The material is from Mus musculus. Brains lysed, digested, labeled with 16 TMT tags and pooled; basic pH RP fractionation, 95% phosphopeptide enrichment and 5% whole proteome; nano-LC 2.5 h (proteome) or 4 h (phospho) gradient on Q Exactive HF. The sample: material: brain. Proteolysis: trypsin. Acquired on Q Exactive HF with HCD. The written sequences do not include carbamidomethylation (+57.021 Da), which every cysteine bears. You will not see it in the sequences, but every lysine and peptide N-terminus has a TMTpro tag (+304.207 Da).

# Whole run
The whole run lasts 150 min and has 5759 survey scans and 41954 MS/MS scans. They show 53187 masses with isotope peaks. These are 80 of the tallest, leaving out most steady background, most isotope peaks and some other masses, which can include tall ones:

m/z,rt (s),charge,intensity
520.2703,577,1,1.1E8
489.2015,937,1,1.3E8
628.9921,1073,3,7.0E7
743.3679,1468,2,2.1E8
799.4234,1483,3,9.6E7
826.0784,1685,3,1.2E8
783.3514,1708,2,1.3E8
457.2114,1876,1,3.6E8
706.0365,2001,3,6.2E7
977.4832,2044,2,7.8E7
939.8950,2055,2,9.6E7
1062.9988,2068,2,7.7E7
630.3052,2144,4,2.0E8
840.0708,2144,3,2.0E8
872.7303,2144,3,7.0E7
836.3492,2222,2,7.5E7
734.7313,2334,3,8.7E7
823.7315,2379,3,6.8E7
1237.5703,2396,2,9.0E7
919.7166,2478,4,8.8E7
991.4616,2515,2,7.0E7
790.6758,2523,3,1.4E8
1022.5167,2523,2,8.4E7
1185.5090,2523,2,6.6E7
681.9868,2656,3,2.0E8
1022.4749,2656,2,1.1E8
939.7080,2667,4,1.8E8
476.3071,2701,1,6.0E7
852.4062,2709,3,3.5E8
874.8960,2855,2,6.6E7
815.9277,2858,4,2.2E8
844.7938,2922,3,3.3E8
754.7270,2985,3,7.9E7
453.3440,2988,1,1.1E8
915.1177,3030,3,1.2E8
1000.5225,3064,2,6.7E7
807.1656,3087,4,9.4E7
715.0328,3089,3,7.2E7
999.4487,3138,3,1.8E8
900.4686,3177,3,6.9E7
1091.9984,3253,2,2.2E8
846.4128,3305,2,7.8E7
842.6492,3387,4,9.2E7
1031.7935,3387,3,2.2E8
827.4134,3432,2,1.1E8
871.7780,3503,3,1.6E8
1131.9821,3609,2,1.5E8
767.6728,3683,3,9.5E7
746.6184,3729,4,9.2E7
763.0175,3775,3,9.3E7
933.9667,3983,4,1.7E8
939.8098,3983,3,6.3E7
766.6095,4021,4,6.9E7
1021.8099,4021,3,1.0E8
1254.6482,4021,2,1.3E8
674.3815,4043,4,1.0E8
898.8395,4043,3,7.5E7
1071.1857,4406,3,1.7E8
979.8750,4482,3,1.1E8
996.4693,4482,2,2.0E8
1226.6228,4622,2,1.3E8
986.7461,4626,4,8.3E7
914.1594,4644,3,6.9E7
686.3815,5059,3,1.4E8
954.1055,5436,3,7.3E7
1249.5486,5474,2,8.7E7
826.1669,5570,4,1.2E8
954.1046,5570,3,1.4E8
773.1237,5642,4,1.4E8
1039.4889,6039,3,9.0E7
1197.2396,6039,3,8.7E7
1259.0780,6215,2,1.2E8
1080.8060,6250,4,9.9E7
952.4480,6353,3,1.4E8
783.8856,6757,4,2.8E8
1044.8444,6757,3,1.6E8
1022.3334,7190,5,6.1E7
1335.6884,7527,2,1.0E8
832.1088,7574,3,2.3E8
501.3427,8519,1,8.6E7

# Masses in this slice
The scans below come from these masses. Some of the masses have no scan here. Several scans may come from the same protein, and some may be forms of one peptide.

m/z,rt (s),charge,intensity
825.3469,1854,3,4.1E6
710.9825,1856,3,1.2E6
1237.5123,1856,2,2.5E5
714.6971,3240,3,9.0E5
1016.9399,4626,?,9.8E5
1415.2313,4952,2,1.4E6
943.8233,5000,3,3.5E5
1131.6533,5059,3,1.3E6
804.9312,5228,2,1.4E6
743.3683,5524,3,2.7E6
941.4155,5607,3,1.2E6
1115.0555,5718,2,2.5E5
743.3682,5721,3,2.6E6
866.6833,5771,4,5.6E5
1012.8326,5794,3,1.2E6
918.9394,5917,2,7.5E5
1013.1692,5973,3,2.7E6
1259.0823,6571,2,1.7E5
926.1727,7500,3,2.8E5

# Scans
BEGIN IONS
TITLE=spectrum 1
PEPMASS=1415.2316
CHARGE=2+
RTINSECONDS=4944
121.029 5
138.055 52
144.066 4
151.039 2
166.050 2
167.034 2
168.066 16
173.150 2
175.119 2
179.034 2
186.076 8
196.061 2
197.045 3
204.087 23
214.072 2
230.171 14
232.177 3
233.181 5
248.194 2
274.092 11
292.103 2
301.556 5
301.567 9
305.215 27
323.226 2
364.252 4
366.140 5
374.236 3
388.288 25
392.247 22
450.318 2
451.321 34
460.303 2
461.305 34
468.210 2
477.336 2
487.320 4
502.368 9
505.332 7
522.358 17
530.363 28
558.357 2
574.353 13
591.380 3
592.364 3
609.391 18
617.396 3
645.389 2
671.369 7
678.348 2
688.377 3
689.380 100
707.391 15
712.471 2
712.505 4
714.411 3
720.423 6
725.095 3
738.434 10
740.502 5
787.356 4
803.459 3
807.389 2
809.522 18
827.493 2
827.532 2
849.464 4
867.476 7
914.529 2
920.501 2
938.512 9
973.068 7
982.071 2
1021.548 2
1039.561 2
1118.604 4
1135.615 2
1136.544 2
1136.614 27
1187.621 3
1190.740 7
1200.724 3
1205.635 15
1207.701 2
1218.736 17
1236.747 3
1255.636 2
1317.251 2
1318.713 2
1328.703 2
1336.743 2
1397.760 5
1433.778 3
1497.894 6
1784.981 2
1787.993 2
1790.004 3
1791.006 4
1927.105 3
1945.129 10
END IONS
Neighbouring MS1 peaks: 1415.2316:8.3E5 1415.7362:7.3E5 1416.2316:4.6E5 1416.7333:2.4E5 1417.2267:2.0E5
Possible sequences:
- SLS[Phospho]DPKPLS[Phospho]PTAEESAK, high
From: Protein bassoon (Bsn, O88737)
Labelled peaks: 689.380 is b4-98, 451.321 is y1, 530.363 is internal PK, 305.215 is whole tag, 1136.614 is y8, 392.247 is b1, 609.391 is y3, 1218.736 is b6-98, 522.358 is y2, 1205.635 is y9-98, 574.353 is b3-98, 738.434 is y4, 1945.129 is y13-98, 502.368 is internal PK-28, 938.512 is y6, 867.476 is y5, 505.332 is b2, 973.068 is y13-98(2+), 720.423 is y4-18, 740.502 is internal PKPL, 787.356 is b4, 1118.604 is y8-18, 364.252 is a1, 849.464 is y5-18, 487.320 is b2-18, 591.380 is y3-18, 592.364 is y3-17, 477.336 is a2, 1021.548 is y7-18, 645.389 is internal DPK, 920.501 is y6-18, 1318.713 is y10-98, 1039.561 is y7

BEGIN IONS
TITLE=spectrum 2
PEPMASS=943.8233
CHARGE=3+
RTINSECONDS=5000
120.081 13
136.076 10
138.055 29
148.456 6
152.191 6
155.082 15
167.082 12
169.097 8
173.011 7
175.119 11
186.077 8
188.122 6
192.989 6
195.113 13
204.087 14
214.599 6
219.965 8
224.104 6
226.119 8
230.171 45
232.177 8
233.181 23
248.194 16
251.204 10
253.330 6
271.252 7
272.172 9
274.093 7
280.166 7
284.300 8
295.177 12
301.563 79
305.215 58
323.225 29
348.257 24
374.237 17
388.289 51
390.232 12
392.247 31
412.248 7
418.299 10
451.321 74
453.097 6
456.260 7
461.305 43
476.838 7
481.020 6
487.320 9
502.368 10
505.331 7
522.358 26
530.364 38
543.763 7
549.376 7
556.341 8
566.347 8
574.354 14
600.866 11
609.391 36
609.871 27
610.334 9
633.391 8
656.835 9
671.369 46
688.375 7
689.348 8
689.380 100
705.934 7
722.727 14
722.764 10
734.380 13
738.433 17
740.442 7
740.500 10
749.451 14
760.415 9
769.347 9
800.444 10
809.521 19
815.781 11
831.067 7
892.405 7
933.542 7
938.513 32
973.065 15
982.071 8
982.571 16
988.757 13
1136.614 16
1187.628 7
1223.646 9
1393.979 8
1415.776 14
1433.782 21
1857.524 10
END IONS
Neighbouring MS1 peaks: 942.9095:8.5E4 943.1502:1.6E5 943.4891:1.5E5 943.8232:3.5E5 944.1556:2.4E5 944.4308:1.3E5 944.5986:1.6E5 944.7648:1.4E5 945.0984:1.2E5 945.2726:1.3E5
The same neutral mass as scan 1, in a different charge state. Shared peaks include scan 1's b1, b2, y1, y2, y3, y4, y6 and y8.
Possible sequences:
- SLS[Phospho]DPKPLS[Phospho]PTAEESAK, fairly high
From: Protein bassoon (Bsn, O88737)
Labelled peaks: 689.380 is b4-98, 451.321 is y1, 305.215 is whole tag, 609.391 is y3, 938.513 is y6, 392.247 is b1, 609.871 is b6-98(2+), 522.358 is y2, 738.433 is y4, 1136.614 is y8, 973.065 is y13-98(2+), 1415.776 is y11-98, 574.354 is b3-98, 740.500 is internal PKPL, 487.320 is b2-18, 769.347 is b4-18, 505.331 is b2

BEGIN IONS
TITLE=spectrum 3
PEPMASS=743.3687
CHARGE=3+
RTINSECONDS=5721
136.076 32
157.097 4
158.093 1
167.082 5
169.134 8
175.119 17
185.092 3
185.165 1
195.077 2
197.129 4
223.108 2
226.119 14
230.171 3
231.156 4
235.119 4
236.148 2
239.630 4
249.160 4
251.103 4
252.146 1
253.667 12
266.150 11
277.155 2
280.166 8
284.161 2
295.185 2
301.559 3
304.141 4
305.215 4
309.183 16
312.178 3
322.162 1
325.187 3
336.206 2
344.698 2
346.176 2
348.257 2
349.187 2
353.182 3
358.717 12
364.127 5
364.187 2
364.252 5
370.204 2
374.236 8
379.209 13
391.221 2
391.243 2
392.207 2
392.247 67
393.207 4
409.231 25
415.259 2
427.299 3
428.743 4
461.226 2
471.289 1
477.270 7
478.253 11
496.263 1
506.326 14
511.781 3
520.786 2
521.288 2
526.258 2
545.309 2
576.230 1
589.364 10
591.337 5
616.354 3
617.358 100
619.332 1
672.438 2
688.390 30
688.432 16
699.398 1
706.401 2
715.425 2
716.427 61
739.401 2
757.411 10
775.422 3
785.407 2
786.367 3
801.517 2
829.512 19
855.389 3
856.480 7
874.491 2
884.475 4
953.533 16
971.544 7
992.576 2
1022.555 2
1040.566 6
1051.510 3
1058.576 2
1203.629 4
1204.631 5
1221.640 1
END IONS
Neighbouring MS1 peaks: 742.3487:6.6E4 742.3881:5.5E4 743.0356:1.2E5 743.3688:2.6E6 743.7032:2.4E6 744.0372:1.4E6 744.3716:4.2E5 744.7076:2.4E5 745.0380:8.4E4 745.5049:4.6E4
Possible sequences:
- SPQVLYS[Phospho]PVSPLS[Phospho]PHR, fairly high
From: Protein bassoon (Bsn, O88737)
Labelled peaks: 617.358 is b3, 392.247 is b1, 716.427 is b4, 136.076 is immonium Y, 688.390 is y6-98, 409.231 is y3, 829.512 is b5, 175.119 is y1, 688.432 is a4, 226.119 is internal PQ, 478.253 is y4-98, 266.150 is internal PVS-18, 589.364 is a3, 169.134 is internal PV-28, 971.544 is y9-98, 591.337 is y5-98, 364.252 is a1, 167.082 is internal SP-18, 364.127 is internal S[Phospho]PV, 305.215 is whole tag, 249.160 is internal LY-28, 157.097 is internal SP-28, 239.630 is y4-98(2+), 235.119 is internal PH, 197.129 is internal PV, 325.187 is internal PQV, 312.178 is y2, 855.389 is y7-18, 775.422 is y7-98, 185.092 is internal SP, 1051.510 is y9-18, 786.367 is y6, 992.576 is b6, 526.258 is y9-18(2+), 801.517 is a5, 391.221 is y3-18, 277.155 is internal LY, 344.698 is y6-98(2+), 392.207 is y3-17, 874.491 is y8-98, 284.161 is internal PVS, 158.093 is y1-17, 699.398 is b4-17, 576.230 is y4, 471.289 is b2-18

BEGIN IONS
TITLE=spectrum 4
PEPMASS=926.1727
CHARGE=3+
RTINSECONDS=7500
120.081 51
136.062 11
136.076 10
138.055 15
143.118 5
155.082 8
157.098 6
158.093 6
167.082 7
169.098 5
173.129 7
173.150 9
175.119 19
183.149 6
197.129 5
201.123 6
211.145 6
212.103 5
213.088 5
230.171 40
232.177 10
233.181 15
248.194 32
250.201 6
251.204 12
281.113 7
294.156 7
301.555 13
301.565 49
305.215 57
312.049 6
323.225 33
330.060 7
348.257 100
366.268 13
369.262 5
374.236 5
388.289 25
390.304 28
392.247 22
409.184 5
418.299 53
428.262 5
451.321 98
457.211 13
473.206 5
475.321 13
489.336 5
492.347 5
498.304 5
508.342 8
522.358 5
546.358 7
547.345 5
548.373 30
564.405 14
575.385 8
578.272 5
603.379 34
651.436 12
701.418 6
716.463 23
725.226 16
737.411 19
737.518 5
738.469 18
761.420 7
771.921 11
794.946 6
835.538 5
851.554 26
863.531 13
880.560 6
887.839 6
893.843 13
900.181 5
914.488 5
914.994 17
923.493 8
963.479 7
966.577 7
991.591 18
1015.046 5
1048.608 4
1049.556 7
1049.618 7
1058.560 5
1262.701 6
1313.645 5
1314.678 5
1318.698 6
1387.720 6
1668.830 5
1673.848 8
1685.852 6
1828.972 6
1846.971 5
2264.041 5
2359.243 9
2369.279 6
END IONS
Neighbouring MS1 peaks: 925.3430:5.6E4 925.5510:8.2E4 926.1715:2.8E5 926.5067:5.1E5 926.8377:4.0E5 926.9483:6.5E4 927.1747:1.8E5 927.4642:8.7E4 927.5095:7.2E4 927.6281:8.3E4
Possible sequences:
- LGQLFQGPGRDS[Phospho]AVDLSSLK, high
From: Protein bassoon (Bsn, O88737)
Labelled peaks: 451.321 is y1, 305.215 is whole tag, 418.299 is b1, 120.081 is immonium F, 603.379 is b3, 390.304 is a1, 851.554 is y5, 716.463 is b4, 737.411 is b11(2+), 738.469 is y4, 991.591 is b6, 564.405 is y2, 475.321 is b2, 863.531 is b5, 651.436 is y3, 771.921 is b12-98(2+), 575.385 is a3, 963.479 is b15(2+), 966.577 is y6, 212.103 is internal GPG, 914.488 is b15-98(2+), 835.538 is a5, 1048.608 is b7

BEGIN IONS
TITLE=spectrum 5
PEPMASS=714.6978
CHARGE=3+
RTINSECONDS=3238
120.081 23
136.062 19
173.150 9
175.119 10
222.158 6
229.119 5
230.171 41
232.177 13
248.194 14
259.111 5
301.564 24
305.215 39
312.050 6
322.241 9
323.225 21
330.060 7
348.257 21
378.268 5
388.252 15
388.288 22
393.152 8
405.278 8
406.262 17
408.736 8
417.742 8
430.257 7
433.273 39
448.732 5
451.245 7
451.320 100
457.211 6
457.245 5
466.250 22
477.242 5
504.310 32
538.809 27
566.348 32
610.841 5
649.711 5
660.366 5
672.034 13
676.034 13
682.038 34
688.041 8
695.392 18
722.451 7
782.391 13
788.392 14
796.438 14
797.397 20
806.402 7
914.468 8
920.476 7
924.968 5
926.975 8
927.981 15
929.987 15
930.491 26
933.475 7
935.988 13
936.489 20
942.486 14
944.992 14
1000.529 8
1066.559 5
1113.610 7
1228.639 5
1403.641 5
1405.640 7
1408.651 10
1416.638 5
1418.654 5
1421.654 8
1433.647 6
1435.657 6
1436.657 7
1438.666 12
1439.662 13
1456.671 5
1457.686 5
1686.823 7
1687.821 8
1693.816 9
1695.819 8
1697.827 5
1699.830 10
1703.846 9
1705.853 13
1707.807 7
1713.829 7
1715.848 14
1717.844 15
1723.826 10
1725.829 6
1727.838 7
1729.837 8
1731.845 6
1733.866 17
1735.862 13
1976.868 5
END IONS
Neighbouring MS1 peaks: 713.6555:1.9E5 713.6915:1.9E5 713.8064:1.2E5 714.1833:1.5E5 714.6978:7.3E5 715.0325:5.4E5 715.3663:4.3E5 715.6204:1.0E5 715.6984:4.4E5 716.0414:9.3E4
Possible sequences:
- QASS[Phospho]RDLGFTEDK, low
- QAS[Phospho]SRDLGFTEDK, low
The peaks do not settle the modification site.
From: Protein bassoon (Bsn, O88737)
Labelled peaks, assuming the first: 451.320 is y1, 305.215 is whole tag, 433.273 is b1, 682.038 is precursor-98(3+), 504.310 is b2, 566.348 is y2, 120.081 is immonium F, 466.250 is b6-98(2+), 797.397 is b12-98(2+), 695.392 is y3, 796.438 is y4, 405.278 is a1, 408.736 is b5-98(2+), 1000.529 is y6, 1113.610 is y7, 1228.639 is y8, 660.366 is b4-98

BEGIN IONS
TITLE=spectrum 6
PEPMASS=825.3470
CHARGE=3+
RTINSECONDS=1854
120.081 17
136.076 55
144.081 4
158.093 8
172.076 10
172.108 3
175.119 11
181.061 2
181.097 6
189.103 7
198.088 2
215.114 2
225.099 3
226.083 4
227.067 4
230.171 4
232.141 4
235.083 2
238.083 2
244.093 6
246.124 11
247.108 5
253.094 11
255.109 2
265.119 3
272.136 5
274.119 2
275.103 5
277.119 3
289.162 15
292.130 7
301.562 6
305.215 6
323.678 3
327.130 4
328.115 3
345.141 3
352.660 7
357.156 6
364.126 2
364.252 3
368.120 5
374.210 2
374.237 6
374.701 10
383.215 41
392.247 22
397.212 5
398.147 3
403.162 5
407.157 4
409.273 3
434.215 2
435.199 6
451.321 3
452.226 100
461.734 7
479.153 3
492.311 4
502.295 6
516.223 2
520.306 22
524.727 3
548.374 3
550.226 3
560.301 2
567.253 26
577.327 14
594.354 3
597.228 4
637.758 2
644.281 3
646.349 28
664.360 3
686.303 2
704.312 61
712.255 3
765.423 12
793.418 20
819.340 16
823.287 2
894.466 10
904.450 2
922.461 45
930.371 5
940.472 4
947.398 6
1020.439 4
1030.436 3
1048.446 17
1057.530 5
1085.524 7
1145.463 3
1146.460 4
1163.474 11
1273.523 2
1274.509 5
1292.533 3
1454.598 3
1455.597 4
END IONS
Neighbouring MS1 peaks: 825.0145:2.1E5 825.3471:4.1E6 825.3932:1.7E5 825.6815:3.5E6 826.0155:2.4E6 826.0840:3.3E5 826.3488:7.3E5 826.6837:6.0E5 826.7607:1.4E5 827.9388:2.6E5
Possible sequences:
- SQGS[Phospho]FEYQDTQDHDYGGR, high
From: Protein bassoon (Bsn, O88737)
Labelled peaks: 452.226 is y4, 704.312 is y6, 136.076 is immonium Y, 922.461 is b6-98, 646.349 is b4-98, 567.253 is y5, 392.247 is b1, 520.306 is b2, 793.418 is b5-98, 1048.446 is y9, 120.081 is immonium F, 819.340 is y7, 289.162 is y3, 577.327 is b3, 175.119 is y1, 253.094 is internal DH, 1163.474 is y10, 158.093 is y1-17, 352.660 is y6(2+), 292.130 is internal YQ, 1085.524 is b7-98, 502.295 is b2-18, 305.215 is whole tag, 435.199 is y4-17, 244.093 is internal QD, 947.398 is y8, 1274.509 is y11-17, 930.371 is y8-17, 272.136 is y3-17, 368.120 is internal DHD, 327.130 is internal QDT-18, 232.141 is y2, 1146.460 is y10-18 isotope, 492.311 is a2, 1020.439 is b6, 407.157 is internal YQD, 1455.597 is y12 isotope, 550.226 is y5-17, 1145.463 is y10-18, 524.727 is y9(2+), 277.119 is internal FE, 1454.598 is y12, 225.099 is internal DH-28, 364.252 is a1, 345.141 is internal QDT, 1030.436 is y9-18, 637.758 is y11-17(2+), 215.114 is y2-17, 1273.523 is y11-18, 686.303 is y6-18, 434.215 is y4-18, 560.301 is b3-17

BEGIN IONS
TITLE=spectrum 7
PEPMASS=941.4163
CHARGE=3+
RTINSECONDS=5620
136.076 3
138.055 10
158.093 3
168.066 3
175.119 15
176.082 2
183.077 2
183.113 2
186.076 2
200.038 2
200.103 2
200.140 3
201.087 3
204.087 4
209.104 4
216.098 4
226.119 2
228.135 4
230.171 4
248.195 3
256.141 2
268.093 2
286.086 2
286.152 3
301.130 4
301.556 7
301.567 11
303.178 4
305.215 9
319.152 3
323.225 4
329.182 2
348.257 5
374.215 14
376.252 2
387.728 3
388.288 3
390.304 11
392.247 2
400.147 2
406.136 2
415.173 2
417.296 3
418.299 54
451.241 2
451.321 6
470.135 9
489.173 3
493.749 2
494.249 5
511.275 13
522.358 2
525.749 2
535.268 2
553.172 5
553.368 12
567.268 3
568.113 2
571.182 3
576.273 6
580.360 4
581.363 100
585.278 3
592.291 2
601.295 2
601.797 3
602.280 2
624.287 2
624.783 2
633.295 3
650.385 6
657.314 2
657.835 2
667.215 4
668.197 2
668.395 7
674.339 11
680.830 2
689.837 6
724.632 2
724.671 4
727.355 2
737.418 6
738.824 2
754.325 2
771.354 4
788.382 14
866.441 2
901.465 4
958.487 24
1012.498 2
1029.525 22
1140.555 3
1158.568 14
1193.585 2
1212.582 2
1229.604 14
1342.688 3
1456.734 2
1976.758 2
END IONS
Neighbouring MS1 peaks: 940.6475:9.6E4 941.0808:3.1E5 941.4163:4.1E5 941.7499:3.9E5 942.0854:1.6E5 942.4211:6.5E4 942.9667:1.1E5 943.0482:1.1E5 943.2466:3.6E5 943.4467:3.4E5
Possible sequences:
- LYSS[Phospho]M[Oxidation]S[Phospho]DTNLAEAGLNYHAQR as its M+1 isotope, low
- LYSS[Phospho]M[Oxidation]SDT[Phospho]NLAEAGLNYHAQR as its M+1 isotope, very low
- LYSSM[Oxidation]S[Phospho]DT[Phospho]NLAEAGLNYHAQR as its M+1 isotope, very low
The peaks do not settle the modification site.
From: Protein bassoon (Bsn, O88737)
Labelled peaks, assuming the first: 581.363 is b2, 418.299 is b1, 958.487 is y8, 1029.525 is y9, 175.119 is y1, 788.382 is y6, 374.215 is y3, 1229.604 is y11, 1158.568 is y10, 511.275 is y4, 553.368 is a2, 674.339 is y5, 390.304 is a1, 305.215 is whole tag, 668.395 is b3, 650.385 is b3-18, 737.418 is b4-98, 494.249 is y4-17, 228.135 is internal NL, 771.354 is y6-17, 216.098 is internal TN, 301.130 is internal YH, 209.104 is internal HA, 901.465 is y7, 303.178 is y2, 200.140 is internal NL-28, 1140.555 is y10-18, 201.087 is internal AE, 1342.688 is y12, 286.152 is y2-17, 136.076 is immonium Y, 158.093 is y1-17, 183.077 is internal AE-18, 415.173 is internal NYH, 1012.498 is y9-17, 329.182 is internal TNL, 200.103 is internal AQ, 451.241 is y7(2+), 1456.734 is y13, 1212.582 is y11-17, 256.141 is y4(2+), 657.314 is y5-17

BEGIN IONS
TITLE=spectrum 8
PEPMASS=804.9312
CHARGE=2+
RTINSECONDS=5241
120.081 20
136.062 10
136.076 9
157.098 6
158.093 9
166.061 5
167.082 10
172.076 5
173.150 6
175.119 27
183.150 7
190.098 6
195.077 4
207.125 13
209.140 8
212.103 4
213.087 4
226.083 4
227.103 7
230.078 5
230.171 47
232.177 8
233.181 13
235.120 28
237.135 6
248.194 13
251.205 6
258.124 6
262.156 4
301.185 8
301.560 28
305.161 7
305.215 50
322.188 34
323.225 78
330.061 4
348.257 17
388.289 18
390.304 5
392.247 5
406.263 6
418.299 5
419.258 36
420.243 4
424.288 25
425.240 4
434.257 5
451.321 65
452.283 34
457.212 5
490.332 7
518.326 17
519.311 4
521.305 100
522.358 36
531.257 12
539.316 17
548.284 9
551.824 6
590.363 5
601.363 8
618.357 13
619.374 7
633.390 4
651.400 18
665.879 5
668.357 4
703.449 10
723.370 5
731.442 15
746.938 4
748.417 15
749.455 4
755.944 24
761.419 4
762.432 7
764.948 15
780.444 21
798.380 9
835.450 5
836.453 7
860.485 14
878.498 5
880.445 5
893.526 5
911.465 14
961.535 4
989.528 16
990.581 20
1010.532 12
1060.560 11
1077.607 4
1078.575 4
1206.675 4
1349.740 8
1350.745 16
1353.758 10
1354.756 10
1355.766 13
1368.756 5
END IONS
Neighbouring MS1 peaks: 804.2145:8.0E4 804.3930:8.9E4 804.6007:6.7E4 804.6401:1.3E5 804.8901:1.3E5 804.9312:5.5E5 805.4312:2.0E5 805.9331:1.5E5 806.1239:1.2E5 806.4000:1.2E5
Possible sequences:
- FS[Phospho]PIEEAK, high
From: Protein bassoon (Bsn, O88737)
Labelled peaks: 521.305 is b2-98, 451.321 is y1, 305.215 is whole tag, 522.358 is y2, 452.283 is b1, 424.288 is a1, 755.944 is precursor-98(2+), 780.444 is y4, 120.081 is immonium F, 990.581 is y6, 651.400 is y3, 989.528 is b6-98, 731.442 is b4-98, 860.485 is b5-98, 618.357 is b3-98, 1060.560 is b7-98, 762.432 is y4-18, 893.526 is y5, 633.390 is y3-18

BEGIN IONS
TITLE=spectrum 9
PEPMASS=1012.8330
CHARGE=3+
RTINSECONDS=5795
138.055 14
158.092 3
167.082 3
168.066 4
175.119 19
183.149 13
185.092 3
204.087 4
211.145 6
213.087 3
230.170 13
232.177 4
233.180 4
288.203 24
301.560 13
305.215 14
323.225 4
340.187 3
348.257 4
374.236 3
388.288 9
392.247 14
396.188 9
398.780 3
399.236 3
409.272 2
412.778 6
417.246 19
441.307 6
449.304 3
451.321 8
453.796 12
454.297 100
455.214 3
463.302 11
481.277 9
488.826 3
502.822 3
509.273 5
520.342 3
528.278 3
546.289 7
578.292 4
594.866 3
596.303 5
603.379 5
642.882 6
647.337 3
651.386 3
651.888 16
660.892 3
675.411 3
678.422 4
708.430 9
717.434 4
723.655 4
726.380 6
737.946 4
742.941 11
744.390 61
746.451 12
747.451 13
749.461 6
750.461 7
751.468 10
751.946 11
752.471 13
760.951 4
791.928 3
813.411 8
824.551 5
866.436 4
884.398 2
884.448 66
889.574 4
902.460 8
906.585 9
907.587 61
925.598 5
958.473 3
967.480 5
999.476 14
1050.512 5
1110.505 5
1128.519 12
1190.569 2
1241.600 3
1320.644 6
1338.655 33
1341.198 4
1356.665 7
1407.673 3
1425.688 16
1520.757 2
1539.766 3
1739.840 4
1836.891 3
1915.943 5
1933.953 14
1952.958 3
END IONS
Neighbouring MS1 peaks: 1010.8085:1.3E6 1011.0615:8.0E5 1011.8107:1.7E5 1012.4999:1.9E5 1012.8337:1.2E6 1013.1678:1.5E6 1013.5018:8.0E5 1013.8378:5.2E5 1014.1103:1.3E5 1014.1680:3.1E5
Possible sequences:
- SKT[Phospho]PPSNLSPIEDAS[Phospho]PTEELR, high
From: Protein bassoon (Bsn, O88737)
Labelled peaks: 454.297 is b3-98(2+), 884.448 is y8-98, 907.587 is b3-98, 744.390 is y6, 1338.655 is y12-98, 288.203 is y2, 417.246 is y3, 175.119 is y1, 1425.688 is y13-98, 651.888 is b7-98(2+), 305.215 is whole tag, 392.247 is b1, 1933.953 is y18-98, 999.476 is y9-98, 183.149 is internal PI-28, 1128.519 is y10-98, 751.946 is b9-98(2+), 396.188 is internal PPSN, 708.430 is b8-98(2+), 813.411 is y7-98, 546.289 is y4, 412.778 is b2(2+), 726.380 is y6-18, 211.145 is internal PI, 509.273 is internal PPSNL, 967.480 is y18-98(2+), 824.551 is b2, 596.303 is internal PPSNLS, 1739.840 is y16-98, 167.082 is internal PS-18, 185.092 is internal PS, 158.092 is y1-17, 399.236 is y3-18, 1241.600 is y11-98, 594.866 is b6-98(2+), 791.928 is b9-18(2+), 1836.891 is y17-98, 502.822 is b4-98(2+), 455.214 is internal PIED, 340.187 is internal PIE, 647.337 is y5, 528.278 is y4-18

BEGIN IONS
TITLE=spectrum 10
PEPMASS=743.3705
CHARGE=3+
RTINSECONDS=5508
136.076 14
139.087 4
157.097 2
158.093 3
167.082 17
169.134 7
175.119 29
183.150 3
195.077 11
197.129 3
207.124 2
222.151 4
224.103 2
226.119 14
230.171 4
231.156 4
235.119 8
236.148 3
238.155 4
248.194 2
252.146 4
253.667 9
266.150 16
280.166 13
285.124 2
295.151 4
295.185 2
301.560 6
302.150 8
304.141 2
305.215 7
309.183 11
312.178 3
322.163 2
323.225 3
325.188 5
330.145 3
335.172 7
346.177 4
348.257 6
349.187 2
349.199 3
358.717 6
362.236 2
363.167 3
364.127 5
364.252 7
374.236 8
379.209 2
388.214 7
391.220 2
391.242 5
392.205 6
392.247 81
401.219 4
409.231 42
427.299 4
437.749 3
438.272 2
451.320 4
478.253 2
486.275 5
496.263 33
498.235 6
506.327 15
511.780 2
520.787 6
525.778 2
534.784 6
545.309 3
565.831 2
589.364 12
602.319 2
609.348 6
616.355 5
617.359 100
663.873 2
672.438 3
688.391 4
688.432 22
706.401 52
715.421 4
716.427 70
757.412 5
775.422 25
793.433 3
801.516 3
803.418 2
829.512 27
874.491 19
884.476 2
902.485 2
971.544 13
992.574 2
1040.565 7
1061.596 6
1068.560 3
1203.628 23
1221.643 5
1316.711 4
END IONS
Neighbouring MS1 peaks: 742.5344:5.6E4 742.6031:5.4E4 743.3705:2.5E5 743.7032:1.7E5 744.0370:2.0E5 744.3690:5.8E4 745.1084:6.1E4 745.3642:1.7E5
The same precursor as scan 3, but 4 min earlier. A modification may sit on another residue here, which would move the fragments between the two sites. Shared peaks include that scan's b1, b3, b4, b5, b6, y1, y2 and y3.
Possible sequences:
- SPQVLYS[Phospho]PVS[Phospho]PLSPHR, high
From: Protein bassoon (Bsn, O88737)
Labelled peaks: 617.359 is b3, 392.247 is b1, 716.427 is b4, 706.401 is y6, 409.231 is y3, 496.263 is y4, 175.119 is y1, 829.512 is b5, 775.422 is y7-98, 688.432 is a4, 874.491 is y8-98, 226.119 is internal PQ, 136.076 is immonium Y, 971.544 is y9-98, 589.364 is a3, 235.119 is internal PH, 364.252 is a1, 169.134 is internal PV-28, 305.215 is whole tag, 388.214 is y7-98(2+), 1061.596 is b7-98, 609.348 is y5, 392.205 is y3-17, 364.127 is internal S[Phospho]PV, 486.275 is y9-98(2+), 325.188 is internal PQV, 688.391 is y6-18, 295.151 is y2-17, 801.516 is a5, 312.178 is y2, 158.093 is y1-17, 197.129 is internal PV, 437.749 is y8-98(2+), 478.253 is y4-18, 438.272 is internal PQVL, 992.574 is b6, 391.220 is y3-18, 207.124 is internal PH-28

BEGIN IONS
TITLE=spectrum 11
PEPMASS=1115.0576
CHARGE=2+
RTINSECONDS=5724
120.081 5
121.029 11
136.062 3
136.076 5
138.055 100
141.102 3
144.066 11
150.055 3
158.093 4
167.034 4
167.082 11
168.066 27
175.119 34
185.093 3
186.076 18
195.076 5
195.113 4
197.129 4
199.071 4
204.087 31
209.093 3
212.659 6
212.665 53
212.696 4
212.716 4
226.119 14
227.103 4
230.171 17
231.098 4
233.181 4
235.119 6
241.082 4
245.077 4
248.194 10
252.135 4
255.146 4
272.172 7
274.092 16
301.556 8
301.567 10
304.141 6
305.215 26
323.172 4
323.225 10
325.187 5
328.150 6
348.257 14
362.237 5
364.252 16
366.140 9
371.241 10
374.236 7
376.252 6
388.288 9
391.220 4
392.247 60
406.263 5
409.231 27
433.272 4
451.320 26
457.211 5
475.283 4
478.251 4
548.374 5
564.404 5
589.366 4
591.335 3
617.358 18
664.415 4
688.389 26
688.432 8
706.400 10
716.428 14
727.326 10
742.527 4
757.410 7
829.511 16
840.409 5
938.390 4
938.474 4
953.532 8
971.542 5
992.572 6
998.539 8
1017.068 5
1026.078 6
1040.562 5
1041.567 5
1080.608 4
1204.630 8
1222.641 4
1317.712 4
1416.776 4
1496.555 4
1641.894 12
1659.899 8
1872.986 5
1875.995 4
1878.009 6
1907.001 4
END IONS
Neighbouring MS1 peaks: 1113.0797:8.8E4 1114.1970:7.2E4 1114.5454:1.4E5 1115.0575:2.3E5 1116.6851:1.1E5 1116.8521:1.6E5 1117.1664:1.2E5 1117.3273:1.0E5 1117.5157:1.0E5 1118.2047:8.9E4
Possible sequences:
- SPQVLYS[Phospho]PVSPLS[Phospho]PHR as its M+1 isotope, medium
- SPQVLYS[Phospho]PVS[Phospho]PLSPHR as its M+1 isotope, very low
The peaks do not settle the modification site.
From: Protein bassoon (Bsn, O88737), if the peptide is right
Labelled peaks, assuming the first: 392.247 is b1, 175.119 is y1, 409.231 is y3, 305.215 is whole tag, 688.389 is y6-98, 617.358 is b3, 364.252 is a1, 829.511 is b5, 716.428 is b4, 688.432 is a4, 992.572 is b6, 325.187 is internal PQV, 136.076 is immonium Y, 971.542 is y9-98, 158.093 is y1-17, 391.220 is y3-18, 478.251 is y4-98, 589.366 is a3, 591.335 is y5-98

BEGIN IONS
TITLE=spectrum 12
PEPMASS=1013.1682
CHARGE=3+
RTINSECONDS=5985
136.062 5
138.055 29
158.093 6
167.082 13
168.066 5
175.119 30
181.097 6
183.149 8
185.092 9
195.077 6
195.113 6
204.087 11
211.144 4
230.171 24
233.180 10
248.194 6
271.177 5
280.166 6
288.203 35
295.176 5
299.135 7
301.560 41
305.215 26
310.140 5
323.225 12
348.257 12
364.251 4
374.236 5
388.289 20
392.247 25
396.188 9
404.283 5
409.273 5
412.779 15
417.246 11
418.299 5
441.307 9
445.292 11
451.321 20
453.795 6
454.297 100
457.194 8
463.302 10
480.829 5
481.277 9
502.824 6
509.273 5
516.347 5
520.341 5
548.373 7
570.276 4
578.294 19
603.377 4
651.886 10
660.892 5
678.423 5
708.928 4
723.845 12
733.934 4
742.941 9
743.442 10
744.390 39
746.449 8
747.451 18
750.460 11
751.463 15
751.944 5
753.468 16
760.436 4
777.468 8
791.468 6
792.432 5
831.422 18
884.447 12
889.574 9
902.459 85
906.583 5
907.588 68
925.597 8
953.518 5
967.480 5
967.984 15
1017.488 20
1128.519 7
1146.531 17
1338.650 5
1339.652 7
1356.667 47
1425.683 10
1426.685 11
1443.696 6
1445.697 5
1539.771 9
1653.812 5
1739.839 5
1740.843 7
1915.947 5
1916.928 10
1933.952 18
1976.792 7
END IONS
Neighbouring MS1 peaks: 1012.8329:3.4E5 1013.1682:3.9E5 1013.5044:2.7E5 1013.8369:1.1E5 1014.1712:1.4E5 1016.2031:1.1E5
Possible sequences:
- SKT[Phospho]PPSNLS[Phospho]PIEDASPTEELR as its M+1 isotope, fairly high
- SKT[Phospho]PPS[Phospho]NLSPIEDASPTEELR as its M+1 isotope, very low
The peaks do not settle the modification site.
From: Protein bassoon (Bsn, O88737)
Labelled peaks, assuming the first: 454.297 is b3-98(2+), 902.459 is y8, 907.588 is b3-98, 1356.667 is y12, 744.390 is y6, 288.203 is y2, 175.119 is y1, 305.215 is whole tag, 392.247 is b1, 1017.488 is y9, 831.422 is y7, 1933.952 is y18-98, 1146.531 is y10, 412.779 is b2(2+), 967.984 is y18-98(2+) isotope, 167.082 is internal PS-18, 884.447 is y8-18, 417.246 is y3, 1426.685 is y13-98 isotope, 1425.683 is y13-98, 651.886 is b7-98(2+), 396.188 is internal PPSN, 185.092 is internal PS, 457.194 is internal PTEE, 183.149 is internal PI-28, 299.135 is internal PSN, 1128.519 is y10-18, 1740.843 is y16-98 isotope, 1339.652 is y12-17, 158.093 is y1-17, 195.113 is internal PP, 502.824 is b4-98(2+), 1739.839 is y16-98, 967.480 is y18-98(2+), 1338.650 is y12-18, 509.273 is internal PPSNL, 271.177 is y2-17, 211.144 is internal PI, 570.276 is internal PTEEL, 364.251 is a1

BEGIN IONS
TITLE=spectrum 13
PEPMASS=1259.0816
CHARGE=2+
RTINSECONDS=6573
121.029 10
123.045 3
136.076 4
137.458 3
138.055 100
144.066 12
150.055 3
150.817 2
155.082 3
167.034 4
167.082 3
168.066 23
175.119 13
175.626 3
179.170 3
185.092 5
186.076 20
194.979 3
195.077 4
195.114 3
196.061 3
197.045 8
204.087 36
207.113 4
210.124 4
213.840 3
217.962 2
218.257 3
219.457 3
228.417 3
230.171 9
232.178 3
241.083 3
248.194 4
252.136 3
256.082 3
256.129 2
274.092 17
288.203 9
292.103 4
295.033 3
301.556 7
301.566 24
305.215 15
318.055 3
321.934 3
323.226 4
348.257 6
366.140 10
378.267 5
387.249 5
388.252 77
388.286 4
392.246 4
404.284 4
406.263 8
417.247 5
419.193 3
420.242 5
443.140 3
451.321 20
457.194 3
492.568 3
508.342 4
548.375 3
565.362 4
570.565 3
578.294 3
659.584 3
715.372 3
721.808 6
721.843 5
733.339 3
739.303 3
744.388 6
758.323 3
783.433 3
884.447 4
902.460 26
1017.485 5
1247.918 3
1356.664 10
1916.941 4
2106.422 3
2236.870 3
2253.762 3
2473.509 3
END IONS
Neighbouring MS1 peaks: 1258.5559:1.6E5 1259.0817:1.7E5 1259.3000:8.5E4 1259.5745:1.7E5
Relative to scan 9, this peptide measures about 519.33 Da lighter. Shared peaks include that scan's y1, y2, y3 and y6.
Possible sequences:
- TPPS[Phospho]NLS[Phospho]PIEDASPTEELR, low
- T[Phospho]PPSNLS[Phospho]PIEDASPTEELR, very low
The peaks do not settle the modification site.
From: Protein bassoon (Bsn, O88737) (or a close relative)
Labelled peaks, assuming the first: 902.460 is y8, 305.215 is whole tag, 175.119 is y1, 1356.664 is y12, 288.203 is y2, 406.263 is b1, 744.388 is y6, 417.247 is y3, 1017.485 is y9, 378.267 is a1, 884.447 is y8-18, 783.433 is b5-98

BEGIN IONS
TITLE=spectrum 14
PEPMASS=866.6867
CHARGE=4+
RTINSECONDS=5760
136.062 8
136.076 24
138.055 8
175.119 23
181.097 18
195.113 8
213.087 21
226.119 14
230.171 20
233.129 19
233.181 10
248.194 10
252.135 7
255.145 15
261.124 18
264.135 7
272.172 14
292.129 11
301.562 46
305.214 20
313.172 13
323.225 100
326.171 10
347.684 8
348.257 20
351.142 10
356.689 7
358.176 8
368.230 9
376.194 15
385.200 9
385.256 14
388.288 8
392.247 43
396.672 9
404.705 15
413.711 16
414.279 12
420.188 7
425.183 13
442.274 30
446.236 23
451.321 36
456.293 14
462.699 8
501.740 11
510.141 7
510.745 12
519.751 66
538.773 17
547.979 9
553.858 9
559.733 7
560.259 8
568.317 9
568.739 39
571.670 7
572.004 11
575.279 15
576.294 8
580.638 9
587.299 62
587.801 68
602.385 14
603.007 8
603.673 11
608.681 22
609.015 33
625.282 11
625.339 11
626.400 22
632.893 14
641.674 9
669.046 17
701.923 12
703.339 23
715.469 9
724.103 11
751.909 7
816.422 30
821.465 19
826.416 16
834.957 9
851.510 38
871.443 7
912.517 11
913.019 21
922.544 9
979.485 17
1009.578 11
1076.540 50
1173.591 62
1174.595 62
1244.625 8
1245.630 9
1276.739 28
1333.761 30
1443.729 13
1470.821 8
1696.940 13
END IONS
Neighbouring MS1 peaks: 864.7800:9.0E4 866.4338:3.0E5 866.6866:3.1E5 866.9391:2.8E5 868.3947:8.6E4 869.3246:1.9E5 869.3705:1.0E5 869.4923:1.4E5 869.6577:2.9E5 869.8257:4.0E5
Possible sequences:
- HGS[Phospho]GSGGPDLVQYQPQHGPGLSAPQGLAPLR as its M+1 isotope, medium
- HGS[Phospho]GSGGPDLVQYQPQ[Deamidated]HGPGLSAPQGLAPLR, very low
- HGSGS[Phospho]GGPDLVQYQPQHGPGLSAPQGLAPLR as its M+1 isotope, very low
From: Protein bassoon (Bsn, O88737)
Labelled peaks, assuming the first: 519.751 is b9-98(2+), 568.739 is b9(2+), 851.510 is y8, 442.274 is b1, 1333.761 is y14, 1276.739 is y13, 136.076 is immonium Y, 175.119 is y1, 626.400 is y6, 305.214 is whole tag, 826.416 is b7-98, 413.711 is b7-98(2+), 385.256 is y3, 456.293 is y4, 313.172 is b4-98(2+), 425.183 is b6-18(2+), 414.279 is a1, 1009.578 is y10, 625.339 is b4-98, 625.282 is b10(2+), 326.171 is internal PDL, 396.672 is b5-18(2+), 385.200 is b6-98(2+), 568.317 is b3-98, 922.544 is y9, 368.230 is y3-17, 462.699 is b7(2+), 576.294 is b10-98(2+), 1470.821 is y15, 356.689 is b5-98(2+), 559.733 is b9-18(2+), 420.188 is internal QYQ

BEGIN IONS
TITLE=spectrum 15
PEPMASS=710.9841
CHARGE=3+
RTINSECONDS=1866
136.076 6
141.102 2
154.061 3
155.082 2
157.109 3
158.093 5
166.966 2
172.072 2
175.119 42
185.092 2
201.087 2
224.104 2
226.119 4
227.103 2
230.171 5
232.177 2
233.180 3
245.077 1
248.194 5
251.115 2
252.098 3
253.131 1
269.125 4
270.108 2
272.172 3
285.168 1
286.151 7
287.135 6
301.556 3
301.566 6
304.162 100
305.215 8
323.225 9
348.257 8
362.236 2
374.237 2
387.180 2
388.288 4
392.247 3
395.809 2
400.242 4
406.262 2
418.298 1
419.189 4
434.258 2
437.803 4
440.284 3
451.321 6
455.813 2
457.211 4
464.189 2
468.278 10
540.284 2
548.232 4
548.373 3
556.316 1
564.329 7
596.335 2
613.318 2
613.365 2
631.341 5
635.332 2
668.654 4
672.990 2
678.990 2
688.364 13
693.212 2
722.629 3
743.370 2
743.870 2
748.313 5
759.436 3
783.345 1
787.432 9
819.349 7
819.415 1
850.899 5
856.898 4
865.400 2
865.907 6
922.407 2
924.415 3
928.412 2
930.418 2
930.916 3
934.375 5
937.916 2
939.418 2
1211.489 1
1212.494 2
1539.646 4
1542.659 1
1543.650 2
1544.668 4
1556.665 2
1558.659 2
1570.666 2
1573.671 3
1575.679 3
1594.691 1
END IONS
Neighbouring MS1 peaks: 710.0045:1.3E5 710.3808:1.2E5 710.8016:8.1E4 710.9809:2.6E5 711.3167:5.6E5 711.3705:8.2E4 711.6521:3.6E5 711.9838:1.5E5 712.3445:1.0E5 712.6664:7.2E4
Possible sequences:
- YYGVS[Phospho]SRDAAEEDER, low
- YYGVSS[Phospho]RDAAEEDER, low
The peaks do not settle the modification site.
From: Protein bassoon (Bsn, O88737)
Labelled peaks, assuming the first: 304.162 is y2, 175.119 is y1, 688.364 is b3, 468.278 is b1, 787.432 is b4, 305.215 is whole tag, 819.349 is y7, 286.151 is y2-18, 136.076 is immonium Y, 287.135 is y2-17, 748.313 is y6, 158.093 is y1-17, 631.341 is b2, 934.375 is y8, 419.189 is y3, 548.232 is y4, 440.284 is a1, 759.436 is a4, 157.109 is y1-18, 743.870 is b11-98(2+) isotope, 201.087 is internal AE, 865.400 is b13-98(2+), 743.370 is b11-98(2+), 783.345 is b11-18(2+), 245.077 is internal ED

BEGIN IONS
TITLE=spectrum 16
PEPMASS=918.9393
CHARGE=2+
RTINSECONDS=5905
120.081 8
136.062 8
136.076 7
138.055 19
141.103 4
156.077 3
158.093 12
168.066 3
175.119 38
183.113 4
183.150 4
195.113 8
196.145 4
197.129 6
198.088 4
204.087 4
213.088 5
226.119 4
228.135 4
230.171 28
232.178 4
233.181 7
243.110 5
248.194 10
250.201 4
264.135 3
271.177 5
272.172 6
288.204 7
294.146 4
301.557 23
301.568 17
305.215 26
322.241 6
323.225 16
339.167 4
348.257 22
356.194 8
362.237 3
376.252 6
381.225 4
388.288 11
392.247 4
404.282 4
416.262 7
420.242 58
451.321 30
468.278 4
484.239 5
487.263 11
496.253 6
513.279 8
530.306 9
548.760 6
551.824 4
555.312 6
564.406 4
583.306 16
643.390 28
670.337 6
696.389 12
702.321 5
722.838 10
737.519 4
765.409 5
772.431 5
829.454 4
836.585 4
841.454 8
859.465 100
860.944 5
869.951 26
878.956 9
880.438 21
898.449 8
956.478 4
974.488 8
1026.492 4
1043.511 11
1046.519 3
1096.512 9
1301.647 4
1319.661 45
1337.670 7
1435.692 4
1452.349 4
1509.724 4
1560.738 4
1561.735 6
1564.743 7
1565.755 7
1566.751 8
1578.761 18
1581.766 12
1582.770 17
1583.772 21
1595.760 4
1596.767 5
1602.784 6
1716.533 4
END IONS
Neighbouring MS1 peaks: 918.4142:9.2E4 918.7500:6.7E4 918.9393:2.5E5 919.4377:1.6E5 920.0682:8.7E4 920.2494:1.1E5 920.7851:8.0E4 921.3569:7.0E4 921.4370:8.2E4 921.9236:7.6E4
Possible sequences:
- DYLS[Phospho]DSELNQLR, high
From: Protein bassoon (Bsn, O88737)
Labelled peaks: 859.465 is y7, 420.242 is b1, 1319.661 is y11-98, 175.119 is y1, 643.390 is y5, 305.215 is whole tag, 869.951 is precursor-98(2+), 880.438 is b5-98, 583.306 is b2, 158.093 is y1-17, 696.389 is b3, 1043.511 is y9-98, 530.306 is y4, 1096.512 is b7-98, 841.454 is y7-18, 356.194 is internal LNQ, 974.488 is y8, 513.279 is y4-17, 288.204 is y2, 416.262 is y3, 136.076 is immonium Y, 555.312 is a2, 243.110 is internal NQ, 271.177 is y2-17, 765.409 is b4-98, 772.431 is y6, 228.135 is internal LN, 392.247 is a1, 956.478 is y8-18

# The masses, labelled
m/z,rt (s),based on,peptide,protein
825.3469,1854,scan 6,SQGS[Phospho]FEYQDTQDHDYGGR,Bsn
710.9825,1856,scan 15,YYGVS[Phospho]SRDAAEEDER (site uncertain),Bsn
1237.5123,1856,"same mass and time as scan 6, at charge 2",SQGS[Phospho]FEYQDTQDHDYGGR,Bsn
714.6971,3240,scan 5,QASS[Phospho]RDLGFTEDK (site uncertain),Bsn
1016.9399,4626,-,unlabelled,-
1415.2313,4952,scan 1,SLS[Phospho]DPKPLS[Phospho]PTAEESAK,Bsn
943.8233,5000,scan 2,SLS[Phospho]DPKPLS[Phospho]PTAEESAK,Bsn
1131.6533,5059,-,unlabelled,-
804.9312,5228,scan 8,FS[Phospho]PIEEAK,Bsn
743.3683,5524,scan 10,SPQVLYS[Phospho]PVS[Phospho]PLSPHR,Bsn
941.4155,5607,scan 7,LYSS[Phospho]M[Oxidation]S[Phospho]DTNLAEAGLNYHAQR as its M+1 isotope (site uncertain),Bsn
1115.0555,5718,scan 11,SPQVLYS[Phospho]PVSPLS[Phospho]PHR as its M+1 isotope (uncertain),"Bsn, if the peptide is right"
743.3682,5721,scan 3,SPQVLYS[Phospho]PVSPLS[Phospho]PHR,Bsn
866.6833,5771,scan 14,HGS[Phospho]GSGGPDLVQYQPQHGPGLSAPQGLAPLR as its M+1 isotope (modification uncertain),Bsn
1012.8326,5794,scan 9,SKT[Phospho]PPSNLSPIEDAS[Phospho]PTEELR,Bsn
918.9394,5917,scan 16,DYLS[Phospho]DSELNQLR,Bsn
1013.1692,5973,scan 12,SKT[Phospho]PPSNLS[Phospho]PIEDASPTEELR as its M+1 isotope (site uncertain),Bsn
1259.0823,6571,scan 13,TPPS[Phospho]NLS[Phospho]PIEDASPTEELR (site uncertain),Bsn (or a close relative)
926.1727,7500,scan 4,LGQLFQGPGRDS[Phospho]AVDLSSLK,Bsn

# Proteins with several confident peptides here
- Scans 1, 2, 3, 4, 5, 6, 7, 8, 9, 10, 12, 13, 14, 15 and 16: 12 peptides of Protein bassoon (Bsn, O88737). These scans cover residues 1100-1120, 1233-1250, 1283-1295, 1985-2025, 2120-2150, 2799-2814, 2858-2874, 3019-3030, 3381-3388 and 3431-3445 of its 3942 residues. 1 of the peptides could also come from a close relative. Scan 11 may belong here too.